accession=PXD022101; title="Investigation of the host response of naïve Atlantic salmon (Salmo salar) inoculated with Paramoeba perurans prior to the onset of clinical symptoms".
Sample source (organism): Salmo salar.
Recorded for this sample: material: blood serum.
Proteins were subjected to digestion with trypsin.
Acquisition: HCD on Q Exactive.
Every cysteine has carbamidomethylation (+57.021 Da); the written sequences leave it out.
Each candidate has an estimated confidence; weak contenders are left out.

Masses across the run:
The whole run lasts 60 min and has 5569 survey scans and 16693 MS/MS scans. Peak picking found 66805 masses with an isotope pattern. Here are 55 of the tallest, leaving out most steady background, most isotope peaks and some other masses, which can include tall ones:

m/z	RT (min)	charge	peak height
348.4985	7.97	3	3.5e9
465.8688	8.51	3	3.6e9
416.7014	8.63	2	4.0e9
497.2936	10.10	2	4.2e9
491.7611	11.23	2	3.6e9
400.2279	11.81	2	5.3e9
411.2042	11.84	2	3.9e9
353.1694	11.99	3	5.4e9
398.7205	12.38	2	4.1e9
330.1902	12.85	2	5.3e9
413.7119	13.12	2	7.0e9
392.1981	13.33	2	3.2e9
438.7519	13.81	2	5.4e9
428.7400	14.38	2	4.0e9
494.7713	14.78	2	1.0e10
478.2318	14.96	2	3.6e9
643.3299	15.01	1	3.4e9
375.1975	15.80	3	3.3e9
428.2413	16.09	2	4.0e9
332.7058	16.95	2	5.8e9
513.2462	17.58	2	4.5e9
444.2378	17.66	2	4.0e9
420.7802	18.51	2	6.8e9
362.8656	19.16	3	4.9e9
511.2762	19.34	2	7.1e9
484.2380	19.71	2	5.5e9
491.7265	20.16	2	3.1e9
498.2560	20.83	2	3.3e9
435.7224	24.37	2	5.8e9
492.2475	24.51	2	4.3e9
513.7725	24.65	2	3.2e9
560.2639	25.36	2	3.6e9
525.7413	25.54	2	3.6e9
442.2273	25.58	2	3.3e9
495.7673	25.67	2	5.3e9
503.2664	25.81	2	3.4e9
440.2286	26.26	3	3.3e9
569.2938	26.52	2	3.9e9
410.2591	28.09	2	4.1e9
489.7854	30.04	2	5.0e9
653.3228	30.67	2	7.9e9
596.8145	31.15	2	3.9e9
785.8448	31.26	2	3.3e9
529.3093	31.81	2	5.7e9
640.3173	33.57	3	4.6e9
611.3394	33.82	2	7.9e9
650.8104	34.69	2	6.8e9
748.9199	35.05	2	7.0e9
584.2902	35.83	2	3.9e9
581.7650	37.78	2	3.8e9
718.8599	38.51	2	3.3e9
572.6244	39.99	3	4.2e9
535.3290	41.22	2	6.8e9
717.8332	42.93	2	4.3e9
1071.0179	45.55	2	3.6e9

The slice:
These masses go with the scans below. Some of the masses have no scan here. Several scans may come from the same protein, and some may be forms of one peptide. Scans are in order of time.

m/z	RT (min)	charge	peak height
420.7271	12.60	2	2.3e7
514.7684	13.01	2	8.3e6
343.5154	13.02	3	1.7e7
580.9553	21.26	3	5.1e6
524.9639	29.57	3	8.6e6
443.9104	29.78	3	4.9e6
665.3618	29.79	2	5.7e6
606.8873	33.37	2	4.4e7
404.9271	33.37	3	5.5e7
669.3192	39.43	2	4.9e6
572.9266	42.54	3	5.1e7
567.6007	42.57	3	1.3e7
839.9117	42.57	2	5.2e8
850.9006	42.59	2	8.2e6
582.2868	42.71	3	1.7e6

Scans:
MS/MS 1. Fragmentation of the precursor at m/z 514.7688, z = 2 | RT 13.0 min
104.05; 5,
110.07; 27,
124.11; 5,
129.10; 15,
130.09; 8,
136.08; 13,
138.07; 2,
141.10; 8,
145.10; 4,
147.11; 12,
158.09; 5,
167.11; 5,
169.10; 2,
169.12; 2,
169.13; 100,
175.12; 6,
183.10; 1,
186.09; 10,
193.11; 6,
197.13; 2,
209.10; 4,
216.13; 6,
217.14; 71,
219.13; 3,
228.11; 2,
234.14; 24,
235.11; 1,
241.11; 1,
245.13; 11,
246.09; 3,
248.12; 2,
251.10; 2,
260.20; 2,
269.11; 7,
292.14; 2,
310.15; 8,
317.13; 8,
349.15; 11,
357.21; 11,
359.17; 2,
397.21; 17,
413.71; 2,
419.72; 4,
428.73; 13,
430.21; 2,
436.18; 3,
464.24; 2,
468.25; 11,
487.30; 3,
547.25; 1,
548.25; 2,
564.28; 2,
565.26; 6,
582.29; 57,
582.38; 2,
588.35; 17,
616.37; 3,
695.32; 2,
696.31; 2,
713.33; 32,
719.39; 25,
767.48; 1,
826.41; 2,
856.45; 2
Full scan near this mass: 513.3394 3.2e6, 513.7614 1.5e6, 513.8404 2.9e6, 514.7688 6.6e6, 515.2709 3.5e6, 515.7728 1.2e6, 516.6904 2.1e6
Ions assigned: y1 +R (175.12) | y4 +VNV (487.30) | y5 +T (588.35) | y6 +M (719.39) | y7 +H (856.45) | y7 2+ (428.73) | y8 2+ +A (464.24) | b3 +TAH (310.15) | y1-NH3 (158.09) | y7-H2O 2+ (419.72) | b3-H2O (292.14) | a2 (145.10) | imm. M (104.05) | imm. H (110.07)
Suggested sequence: TAHMTVNVR (prob. 99%)
Protein: Vascular cell adhesion protein 1 isoform X1 (LOC106598299, A0A1S3QXK6)

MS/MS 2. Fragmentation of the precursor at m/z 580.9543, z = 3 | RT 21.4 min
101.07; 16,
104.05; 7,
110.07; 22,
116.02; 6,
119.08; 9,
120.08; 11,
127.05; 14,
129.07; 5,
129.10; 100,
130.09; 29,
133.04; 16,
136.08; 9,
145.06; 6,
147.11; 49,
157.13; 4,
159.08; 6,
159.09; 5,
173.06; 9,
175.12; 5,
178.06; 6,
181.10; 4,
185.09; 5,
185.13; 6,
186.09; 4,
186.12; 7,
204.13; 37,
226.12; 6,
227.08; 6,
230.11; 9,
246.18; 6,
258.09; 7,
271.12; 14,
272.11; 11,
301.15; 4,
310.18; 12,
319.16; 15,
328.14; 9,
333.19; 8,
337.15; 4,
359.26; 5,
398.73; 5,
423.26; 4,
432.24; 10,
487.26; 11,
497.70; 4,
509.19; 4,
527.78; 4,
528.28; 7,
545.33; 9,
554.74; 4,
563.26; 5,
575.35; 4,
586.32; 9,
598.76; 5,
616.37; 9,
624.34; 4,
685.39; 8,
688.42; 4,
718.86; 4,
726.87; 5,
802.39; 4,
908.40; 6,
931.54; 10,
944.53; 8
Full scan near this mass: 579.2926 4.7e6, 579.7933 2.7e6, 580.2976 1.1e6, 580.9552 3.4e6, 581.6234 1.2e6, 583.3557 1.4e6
Ions assigned: y1 +K (147.11) | y2 +G (204.13) | y3 +D (319.16) | y4 +L (432.24) | y5 +L (545.33) | y6 +A (616.37) | y10 (944.53) | y14 2+ (726.87) | b11 2+ (598.76) | y1-H2O (129.10) | y1-NH3 (130.09) | y2-H2O (186.12) | y3-H2O (301.15) | b2-H2O (271.12) | b2-NH3 (272.11) | b9-H2O 2+ (497.70) | b10-NH3 2+ (554.74) | a1 (133.04) | int(PCHN) (509.19) | imm. H (110.07)
Suggested sequence: CKPCHNGGTLALLDGK (prob. 99%)
Protein: Complement component C9 (c9, A0A1S3LT49)
Apparently also in the isolation window: TQDKITDIVK, charge 2, m/z 580.83; its peaks: b2 (230.11) | y2 (246.18) | y3 (359.26) | y6 (688.42) | b7 (802.39) | y8 (931.54)

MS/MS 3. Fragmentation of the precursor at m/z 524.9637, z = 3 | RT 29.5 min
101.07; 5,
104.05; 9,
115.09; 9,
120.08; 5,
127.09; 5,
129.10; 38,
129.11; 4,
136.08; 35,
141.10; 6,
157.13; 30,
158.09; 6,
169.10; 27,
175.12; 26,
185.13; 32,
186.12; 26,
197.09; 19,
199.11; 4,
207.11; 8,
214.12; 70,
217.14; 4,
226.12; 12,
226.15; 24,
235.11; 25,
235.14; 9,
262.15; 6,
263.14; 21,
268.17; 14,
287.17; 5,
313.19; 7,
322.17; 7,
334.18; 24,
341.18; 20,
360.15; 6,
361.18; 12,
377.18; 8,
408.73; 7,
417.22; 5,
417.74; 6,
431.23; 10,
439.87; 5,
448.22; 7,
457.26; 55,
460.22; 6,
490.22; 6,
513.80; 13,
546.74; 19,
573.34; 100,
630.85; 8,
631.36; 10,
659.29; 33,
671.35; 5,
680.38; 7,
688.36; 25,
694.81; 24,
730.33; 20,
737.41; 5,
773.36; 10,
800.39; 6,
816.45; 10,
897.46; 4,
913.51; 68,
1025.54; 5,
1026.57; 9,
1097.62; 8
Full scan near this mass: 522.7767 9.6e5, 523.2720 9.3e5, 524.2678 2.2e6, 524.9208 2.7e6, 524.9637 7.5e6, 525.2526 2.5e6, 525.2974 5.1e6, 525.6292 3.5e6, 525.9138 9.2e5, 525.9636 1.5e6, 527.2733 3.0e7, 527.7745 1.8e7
Ions assigned: y1 +R (175.12) | y2 +S (262.15) | y5 +PTI (573.34) | y5 2+ (287.17) | y6 +D (688.36) | y7 +K (816.45) | y7 2+ (408.73) | y8 +P (913.51) | y8 2+ (457.26) | y9 2+ +L (513.80) | y10 +A (1097.62) | y11 2+ +Y (630.85) | y12 2+ +V (680.38) | y13 2+ +N (737.41) | b2 +VN (214.12) | b3 +V (313.19) | y1-NH3 (158.09) | b2-NH3 (197.09) | a2 (186.12) | int(AL-CO) (157.13) | int(AL) (185.13) | int(PT) (199.11) | int(YA-CO) (207.11) | int(PK) (226.15) | int(YA) (235.11) | int(VY-CO) (235.14) | int(VY) (263.14) | int(VYA) (334.18) | int(PKD) (341.18) | int(NVY) (377.18) | int(NVYA) (448.22) | imm. Y (136.08) | y11 2+ isotope (631.36)
Suggested sequence: VNVYALPKDPTISR (prob. 99%)
Protein: Vascular cell adhesion protein 1 isoform X1 (LOC106598299, A0A1S3QXK6)

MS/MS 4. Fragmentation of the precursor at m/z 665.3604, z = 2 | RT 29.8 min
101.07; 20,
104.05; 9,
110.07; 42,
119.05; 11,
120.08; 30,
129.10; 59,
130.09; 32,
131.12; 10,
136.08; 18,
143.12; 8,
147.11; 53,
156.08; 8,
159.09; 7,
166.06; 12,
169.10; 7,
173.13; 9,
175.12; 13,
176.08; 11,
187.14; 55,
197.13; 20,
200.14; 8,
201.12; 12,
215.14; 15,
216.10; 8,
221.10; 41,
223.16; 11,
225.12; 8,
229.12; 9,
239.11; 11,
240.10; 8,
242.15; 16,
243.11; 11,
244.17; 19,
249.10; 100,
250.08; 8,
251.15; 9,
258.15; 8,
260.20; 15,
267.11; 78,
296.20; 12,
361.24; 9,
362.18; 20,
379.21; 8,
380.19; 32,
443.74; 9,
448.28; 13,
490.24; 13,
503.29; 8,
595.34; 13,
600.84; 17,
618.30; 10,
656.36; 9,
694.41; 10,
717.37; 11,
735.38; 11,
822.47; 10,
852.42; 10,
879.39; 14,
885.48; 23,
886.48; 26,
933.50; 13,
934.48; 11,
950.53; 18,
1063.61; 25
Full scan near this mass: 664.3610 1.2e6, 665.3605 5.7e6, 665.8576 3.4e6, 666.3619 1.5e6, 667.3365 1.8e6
Ions assigned: y1 +K (147.11) | y2 +L (260.20) | y3 +T (361.24) | y4 +S (448.28) | y5 +F (595.34) | y6 +V (694.41) | y7 +Q (822.47) | y8 +Q (950.53) | y9 +L (1063.61) | y10 2+ +H (600.84) | b2 +EH (267.11) | b3 +L (380.19) | b6 +QQV (735.38) | y1-H2O (129.10) | y1-NH3 (130.09) | y8-NH3 (933.50) | b2-H2O (249.10) | b3-H2O (362.18) | b4-H2O (490.24) | b5-H2O (618.30) | b6-H2O (717.37) | a2 (239.11) | p-H2O 2+ (656.36) | int(TL-CO) (187.14) | int(TL-H2O) (197.13) | int(TL) (215.14) | int(HL-CO) (223.16) | int(LQ) (242.15) | int(HL) (251.15) | int(HLQ) (379.21) | imm. Q (101.07) | imm. H (110.07) | imm. F (120.08)
Suggested sequence: EHLQQVFSTLK (prob. 99%)
Protein: Beta-Ala-His dipeptidase (CNDP1, B5X118)

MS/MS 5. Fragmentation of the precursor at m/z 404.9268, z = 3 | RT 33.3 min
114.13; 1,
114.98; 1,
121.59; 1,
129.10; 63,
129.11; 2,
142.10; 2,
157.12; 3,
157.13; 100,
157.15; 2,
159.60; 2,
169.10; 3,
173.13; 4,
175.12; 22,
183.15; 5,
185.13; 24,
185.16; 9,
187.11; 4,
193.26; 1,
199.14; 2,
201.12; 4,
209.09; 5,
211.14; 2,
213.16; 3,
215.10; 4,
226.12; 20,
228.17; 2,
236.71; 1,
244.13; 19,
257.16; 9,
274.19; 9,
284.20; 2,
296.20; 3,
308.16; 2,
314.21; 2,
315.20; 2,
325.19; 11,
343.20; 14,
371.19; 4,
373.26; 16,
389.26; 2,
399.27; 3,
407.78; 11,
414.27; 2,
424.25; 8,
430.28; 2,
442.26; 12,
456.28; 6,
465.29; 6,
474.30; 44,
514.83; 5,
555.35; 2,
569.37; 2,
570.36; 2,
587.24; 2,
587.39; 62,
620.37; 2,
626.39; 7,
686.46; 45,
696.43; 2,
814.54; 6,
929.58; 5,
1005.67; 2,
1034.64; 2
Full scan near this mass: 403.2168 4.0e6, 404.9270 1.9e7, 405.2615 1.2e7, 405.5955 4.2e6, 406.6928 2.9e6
Ions assigned: y1 +R (175.12) | y2 +V (274.19) | y3 +V (373.26) | y4 +T (474.30) | y5 +I (587.39) | y6 +V (686.46) | y7 +K (814.54) | y7 2+ (407.78) | y8 +D (929.58) | y8 2+ (465.29) | y9 2+ +V (514.83) | b2 +AL (185.13) | b3 +V (284.20) | b6 +DKV (626.39) | y2-NH3 (257.16) | y5-H2O (569.37) | y5-NH3 (570.36) | y7-NH3 2+ (399.27) | y8-H2O 2+ (456.28) | a2 (157.13) | int(TV-CO) (173.13) | int(LV-CO) (185.16) | int(VD-CO) (187.11) | int(VV) (199.14) | int(TV) (201.12) | int(LV) (213.16) | int(VD) (215.10) | int(KV) (228.17) | int(DK) (244.13) | int(VIT-H2O) (296.20) | int(VIT) (314.21) | int(VDK) (343.20) | int(VDKV) (442.26) | imm. R (129.11)
Suggested sequence: ALVDKVITVVR (prob. 99%)
Protein: Complement component C9 (c9, A0A1S3LT49)

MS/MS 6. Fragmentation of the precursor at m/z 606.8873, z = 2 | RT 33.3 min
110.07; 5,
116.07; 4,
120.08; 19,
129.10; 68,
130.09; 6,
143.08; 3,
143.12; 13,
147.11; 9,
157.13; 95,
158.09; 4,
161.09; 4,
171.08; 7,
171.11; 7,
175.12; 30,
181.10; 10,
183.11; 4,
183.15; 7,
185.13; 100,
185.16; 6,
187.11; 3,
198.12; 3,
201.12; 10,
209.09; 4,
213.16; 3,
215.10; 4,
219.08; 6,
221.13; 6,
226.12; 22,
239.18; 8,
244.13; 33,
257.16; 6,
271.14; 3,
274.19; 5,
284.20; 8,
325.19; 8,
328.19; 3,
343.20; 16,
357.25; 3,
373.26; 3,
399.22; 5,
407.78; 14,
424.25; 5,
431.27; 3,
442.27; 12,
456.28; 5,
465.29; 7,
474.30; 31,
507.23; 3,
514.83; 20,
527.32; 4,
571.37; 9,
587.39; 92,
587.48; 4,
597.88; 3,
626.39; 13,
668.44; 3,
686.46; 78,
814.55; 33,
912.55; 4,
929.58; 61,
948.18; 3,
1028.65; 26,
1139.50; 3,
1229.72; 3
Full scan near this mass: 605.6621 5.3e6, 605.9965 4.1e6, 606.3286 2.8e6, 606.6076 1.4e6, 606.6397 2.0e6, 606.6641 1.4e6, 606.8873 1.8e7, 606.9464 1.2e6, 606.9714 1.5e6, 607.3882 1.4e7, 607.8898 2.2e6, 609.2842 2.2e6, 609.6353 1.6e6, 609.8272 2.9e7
Same neutral mass as scan 5, in a different charge state and at about the same time. Shared peaks include scan 5's y4, y5, y6, y7, y7 2+, y8, y8 2+ and y9 2+.
Ions assigned: y1 +R (175.12) | y2 +V (274.19) | y3 +V (373.26) | y4 +T (474.30) | y5 +I (587.39) | y6 +V (686.46) | y7 +K (814.55) | y7 2+ (407.78) | y8 +D (929.58) | y8 2+ (465.29) | y9 +V (1028.65) | y9 2+ (514.83) | y10 2+ +L (571.37) | b2 +AL (185.13) | b3 +V (284.20) | b4 +D (399.22) | b5 +K (527.32) | b6 +V (626.39) | y1-NH3 (158.09) | y2-NH3 (257.16) | y6-H2O (668.44) | y8-NH3 (912.55) | a2 (157.13) | p-H2O 2+ (597.88) | int(TV-H2O) (183.11) | int(LV-CO) (185.16) | int(VD-CO) (187.11) | int(TV) (201.12) | int(LV) (213.16) | int(VD) (215.10) | int(DK) (244.13) | int(LVD) (328.19) | int(VDK) (343.20) | int(VDKV) (442.27) | int(LVDK) (456.28)
Suggested sequence: ALVDKVITVVR (prob. 99%)
Protein: Complement component C9 (c9, A0A1S3LT49)

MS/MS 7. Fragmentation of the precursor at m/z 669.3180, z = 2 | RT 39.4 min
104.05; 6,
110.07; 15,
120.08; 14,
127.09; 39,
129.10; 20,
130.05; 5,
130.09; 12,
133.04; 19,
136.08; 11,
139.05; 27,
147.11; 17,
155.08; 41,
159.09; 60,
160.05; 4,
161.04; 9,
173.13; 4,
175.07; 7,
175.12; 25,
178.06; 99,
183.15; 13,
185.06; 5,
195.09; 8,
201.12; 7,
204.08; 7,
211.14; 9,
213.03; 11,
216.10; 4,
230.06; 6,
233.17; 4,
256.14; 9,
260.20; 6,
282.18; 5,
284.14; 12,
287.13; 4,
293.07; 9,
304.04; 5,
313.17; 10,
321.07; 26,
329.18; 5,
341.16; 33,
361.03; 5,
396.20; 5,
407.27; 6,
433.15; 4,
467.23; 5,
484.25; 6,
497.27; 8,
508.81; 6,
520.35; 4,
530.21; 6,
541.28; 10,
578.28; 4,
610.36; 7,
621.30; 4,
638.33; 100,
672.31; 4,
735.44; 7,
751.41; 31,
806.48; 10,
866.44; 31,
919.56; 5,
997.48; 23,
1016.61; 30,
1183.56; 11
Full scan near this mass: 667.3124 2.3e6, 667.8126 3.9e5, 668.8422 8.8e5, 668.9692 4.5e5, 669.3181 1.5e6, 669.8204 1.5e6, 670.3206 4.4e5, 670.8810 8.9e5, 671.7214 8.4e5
Ions assigned: y1 +R (175.12) | y4 +PPD (484.25) | y6 +PG (638.33) | y7 +L (751.41) | y8 +D (866.44) | y9 +M (997.48) | y10 +W (1183.56) | b2 +GP (155.08) | b3 +W (341.16) | y4-NH3 (467.23) | y6-NH3 (621.30) | a2 (127.09) | a3 (313.17) | int(LP-CO) (183.15) | int(LP) (211.14) | int(PW-CO) (256.14) | int(PW) (284.14) | int(WMD) (433.15) | int(PWMD) (530.21) | imm. M (104.05) | imm. W (159.09)
Suggested sequence: GPWMDLPGPPDR (prob. 99%)
Protein: Serglycin (LOC106612465, A0A1S3SXM3)
Apparently also in the isolation window: CCPLASQIFLK, charge 2, m/z 668.84; its peaks: y1 (147.11) | y2 (260.20) | b2 (321.07) | y3 (407.27) | y4 (520.35) | y6 (735.44) | y7 (806.48) | y8 (919.56) | y9 (1016.61)

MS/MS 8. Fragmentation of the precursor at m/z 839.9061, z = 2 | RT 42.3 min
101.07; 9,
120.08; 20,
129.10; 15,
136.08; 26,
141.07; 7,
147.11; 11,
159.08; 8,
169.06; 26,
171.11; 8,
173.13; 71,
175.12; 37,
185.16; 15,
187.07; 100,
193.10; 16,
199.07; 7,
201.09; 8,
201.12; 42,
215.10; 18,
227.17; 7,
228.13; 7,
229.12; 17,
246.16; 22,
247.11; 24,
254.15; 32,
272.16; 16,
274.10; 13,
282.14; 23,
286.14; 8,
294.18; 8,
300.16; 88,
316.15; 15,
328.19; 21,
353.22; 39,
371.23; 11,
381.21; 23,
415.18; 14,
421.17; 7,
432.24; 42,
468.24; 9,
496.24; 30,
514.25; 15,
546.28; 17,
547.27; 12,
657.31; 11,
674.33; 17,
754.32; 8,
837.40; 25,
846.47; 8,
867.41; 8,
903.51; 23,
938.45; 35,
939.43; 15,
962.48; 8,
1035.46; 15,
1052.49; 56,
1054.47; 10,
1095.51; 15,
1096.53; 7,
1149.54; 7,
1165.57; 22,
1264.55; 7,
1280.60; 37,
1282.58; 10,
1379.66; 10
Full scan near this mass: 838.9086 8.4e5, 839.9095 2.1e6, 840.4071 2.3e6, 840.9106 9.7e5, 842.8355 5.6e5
Ions assigned: y1 +R (175.12) | y2 +A (246.16) | y3 +W (432.24) | y4 +N (546.28) | y6 +YQ (837.40) | y7 +T (938.45) | y8 +N (1052.49) | y9 +I (1165.57) | y10 +D (1280.60) | y11 +V (1379.66) | b2 +EG (187.07) | b3 +L (300.16) | b5 +VD (514.25) | y5-NH3 (657.31) | y8-NH3 (1035.46) | b2-H2O (169.06) | b3-H2O (282.14) | b4-H2O (381.21) | b5-H2O (496.24) | a2 (159.08) | a3 (272.16) | int(GL) (171.11) | int(DI-CO) (201.12) | int(VD) (215.10) | int(IN) (228.13) | int(DI) (229.12) | int(LVD) (328.19) | imm. Q (101.07) | imm. Y (136.08)
Suggested sequence: EGLVDINTYQNWAR (prob. 90%)
Protein: Complement component C9 (c9, A0A1S3LT49)

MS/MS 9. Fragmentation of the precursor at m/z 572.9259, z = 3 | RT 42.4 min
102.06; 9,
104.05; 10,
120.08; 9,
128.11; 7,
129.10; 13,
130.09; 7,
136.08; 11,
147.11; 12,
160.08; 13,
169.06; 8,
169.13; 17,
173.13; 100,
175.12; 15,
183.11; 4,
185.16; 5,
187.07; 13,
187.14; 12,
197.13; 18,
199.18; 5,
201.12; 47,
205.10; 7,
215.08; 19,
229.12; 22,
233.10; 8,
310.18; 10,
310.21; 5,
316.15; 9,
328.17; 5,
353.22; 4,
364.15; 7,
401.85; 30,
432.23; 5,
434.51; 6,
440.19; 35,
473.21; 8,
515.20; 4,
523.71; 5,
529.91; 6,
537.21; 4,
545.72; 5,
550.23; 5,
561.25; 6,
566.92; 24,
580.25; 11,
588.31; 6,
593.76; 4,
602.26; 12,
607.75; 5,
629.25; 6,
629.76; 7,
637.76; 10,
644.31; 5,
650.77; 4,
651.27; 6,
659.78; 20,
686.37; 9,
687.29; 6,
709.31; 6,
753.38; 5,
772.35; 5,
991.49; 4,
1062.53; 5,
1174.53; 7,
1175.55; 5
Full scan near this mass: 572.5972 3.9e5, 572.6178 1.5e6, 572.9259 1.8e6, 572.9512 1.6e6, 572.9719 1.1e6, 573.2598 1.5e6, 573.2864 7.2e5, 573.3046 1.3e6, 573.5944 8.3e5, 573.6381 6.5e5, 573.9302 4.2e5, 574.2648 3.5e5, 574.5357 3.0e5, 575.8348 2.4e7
Ions assigned: none made
Suggested sequence: no reliable match

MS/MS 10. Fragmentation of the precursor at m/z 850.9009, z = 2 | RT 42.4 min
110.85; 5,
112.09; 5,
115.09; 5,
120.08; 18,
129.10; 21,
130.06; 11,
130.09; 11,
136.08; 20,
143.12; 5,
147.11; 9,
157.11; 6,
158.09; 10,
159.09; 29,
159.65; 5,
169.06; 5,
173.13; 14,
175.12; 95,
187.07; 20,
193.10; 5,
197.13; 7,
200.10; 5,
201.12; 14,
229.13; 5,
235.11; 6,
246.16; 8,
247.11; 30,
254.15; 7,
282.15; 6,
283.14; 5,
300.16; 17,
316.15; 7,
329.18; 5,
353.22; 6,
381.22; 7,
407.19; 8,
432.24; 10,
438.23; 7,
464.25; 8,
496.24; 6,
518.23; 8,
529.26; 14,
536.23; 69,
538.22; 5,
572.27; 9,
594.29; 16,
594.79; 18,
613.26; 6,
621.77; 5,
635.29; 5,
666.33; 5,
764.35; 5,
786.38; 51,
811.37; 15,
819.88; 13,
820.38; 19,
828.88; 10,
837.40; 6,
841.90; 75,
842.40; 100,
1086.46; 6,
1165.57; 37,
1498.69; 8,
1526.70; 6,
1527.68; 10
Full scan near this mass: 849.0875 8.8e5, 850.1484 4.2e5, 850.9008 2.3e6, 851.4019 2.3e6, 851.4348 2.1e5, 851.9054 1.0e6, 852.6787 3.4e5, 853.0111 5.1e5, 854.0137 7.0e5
Relative to scan 8, this peptide measures about 21.99 Da heavier. Shared peaks include that scan's b2, b3, y1, y2, y3, y6 and y9. Shifted by that mass: scan 8's b5 to 536.23.
Ions assigned: y1 +R (175.12) | y2 +A (246.16) | y3 +W (432.24) | y6 +YQN (837.40) | y9 +INT (1165.57) | y13 2+ (786.38) | b2 +EG (187.07) | b3 +L (300.16) | b5 +VD(+21.98) (536.23) | b13 (1526.70) | y1-H2O (157.11) | y1-NH3 (158.09) | y2-NH3 (229.13) | y4-NH3 (529.26) | y6-NH3 (820.38) | b2-H2O (169.06) | b3-H2O (282.15) | b4-H2O (381.22) | b5-H2O (518.23) | a13 (1498.69) | p-H2O 2+ (841.90) | p-NH3 2+ (842.40) | int(INT) (329.18) | int(GLVD(+21.98)) (407.19) | imm. R-NH3 (112.09) | imm. Y (136.08) | imm. W (159.09)
Suggested sequence: EGLVDINTYQNWAR, carrying a sodium ion in place of a proton (+21.982 Da) at an undetermined site (prob. 90%)
Protein: Complement component C9 (c9, A0A1S3LT49)

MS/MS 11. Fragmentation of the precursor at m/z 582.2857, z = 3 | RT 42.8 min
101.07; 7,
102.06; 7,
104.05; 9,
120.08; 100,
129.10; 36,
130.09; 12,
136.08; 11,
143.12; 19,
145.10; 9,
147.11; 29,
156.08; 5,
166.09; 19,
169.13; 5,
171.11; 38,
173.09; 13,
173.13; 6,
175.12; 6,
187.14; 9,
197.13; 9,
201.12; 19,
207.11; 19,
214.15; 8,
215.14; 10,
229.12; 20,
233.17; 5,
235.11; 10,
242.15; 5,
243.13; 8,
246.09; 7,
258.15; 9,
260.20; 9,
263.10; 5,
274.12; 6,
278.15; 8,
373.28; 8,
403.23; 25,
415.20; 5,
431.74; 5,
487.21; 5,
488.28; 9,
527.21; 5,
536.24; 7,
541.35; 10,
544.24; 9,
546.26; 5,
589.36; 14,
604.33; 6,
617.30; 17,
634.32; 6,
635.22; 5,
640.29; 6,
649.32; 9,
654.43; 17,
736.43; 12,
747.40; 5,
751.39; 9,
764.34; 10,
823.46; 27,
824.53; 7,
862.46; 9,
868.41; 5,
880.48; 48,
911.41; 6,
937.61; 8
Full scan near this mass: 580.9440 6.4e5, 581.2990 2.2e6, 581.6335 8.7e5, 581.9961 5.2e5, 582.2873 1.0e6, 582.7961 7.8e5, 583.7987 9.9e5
Ions assigned: y1 +K (147.11) | y2 +M (278.15) | y4 +EE (536.24) | y5 +L (649.32) | y6 +D (764.34) | b5 (634.32) | b6 +I (747.40) | y1-H2O (129.10) | y1-NH3 (130.09) | b5-NH3 (617.30) | int(DLEE) (487.21) | imm. E (102.06) | imm. M (104.05) | imm. F (120.08) | imm. Y (136.08)
Suggested sequence: KLYDNISFDLEEMK (prob. 99%)
Protein: Beta-Ala-His dipeptidase (CNDP1, B5X118)

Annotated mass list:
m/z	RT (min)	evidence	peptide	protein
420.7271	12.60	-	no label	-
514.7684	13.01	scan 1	TAHMTVNVR	Vascular cell adhesion protein 1 isoform X1 (A0A1S3QXK6)
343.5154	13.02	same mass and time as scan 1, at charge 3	TAHMTVNVR	Vascular cell adhesion protein 1 isoform X1 (A0A1S3QXK6)
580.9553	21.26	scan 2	CKPCHNGGTLALLDGK	Complement component C9 (A0A1S3LT49)
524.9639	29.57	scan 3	VNVYALPKDPTISR	Vascular cell adhesion protein 1 isoform X1 (A0A1S3QXK6)
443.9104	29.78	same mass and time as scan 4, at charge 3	EHLQQVFSTLK	CNDP1
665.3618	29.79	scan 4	EHLQQVFSTLK	CNDP1
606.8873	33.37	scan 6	ALVDKVITVVR	Complement component C9 (A0A1S3LT49)
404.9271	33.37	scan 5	ALVDKVITVVR	Complement component C9 (A0A1S3LT49)
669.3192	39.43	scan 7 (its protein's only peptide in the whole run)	GPWMDLPGPPDR	Serglycin (A0A1S3SXM3) (rests on one peptide)
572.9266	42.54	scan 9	no label	-
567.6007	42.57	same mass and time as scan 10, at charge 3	EGLVDINTYQNWAR, carrying a sodium ion in place of a proton (+21.982 Da) at an undetermined site	Complement component C9 (A0A1S3LT49)
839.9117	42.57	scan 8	EGLVDINTYQNWAR	Complement component C9 (A0A1S3LT49)
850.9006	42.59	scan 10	EGLVDINTYQNWAR plus a sodium ion in place of a proton (+21.982 Da), site not determined	Complement component C9 (A0A1S3LT49)
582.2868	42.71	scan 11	KLYDNISFDLEEMK	CNDP1

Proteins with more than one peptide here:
- Scans 1 and 3: 2 peptides of Vascular cell adhesion protein 1 isoform X1 (LOC106598299, A0A1S3QXK6). These scans cover residues 137-150 and 513-521 of its 646 residues.
- Scans 2, 5, 6, 8 and 10: 3 peptides of Complement component C9 (c9, A0A1S3LT49). These scans cover residues 419-429, 446-459 and 509-524 of its 602 residues.
- Scans 4 and 11: 2 peptides of Beta-Ala-His dipeptidase (CNDP1, B5X118). These scans cover residues 272-285 and 356-366 of its 471 residues.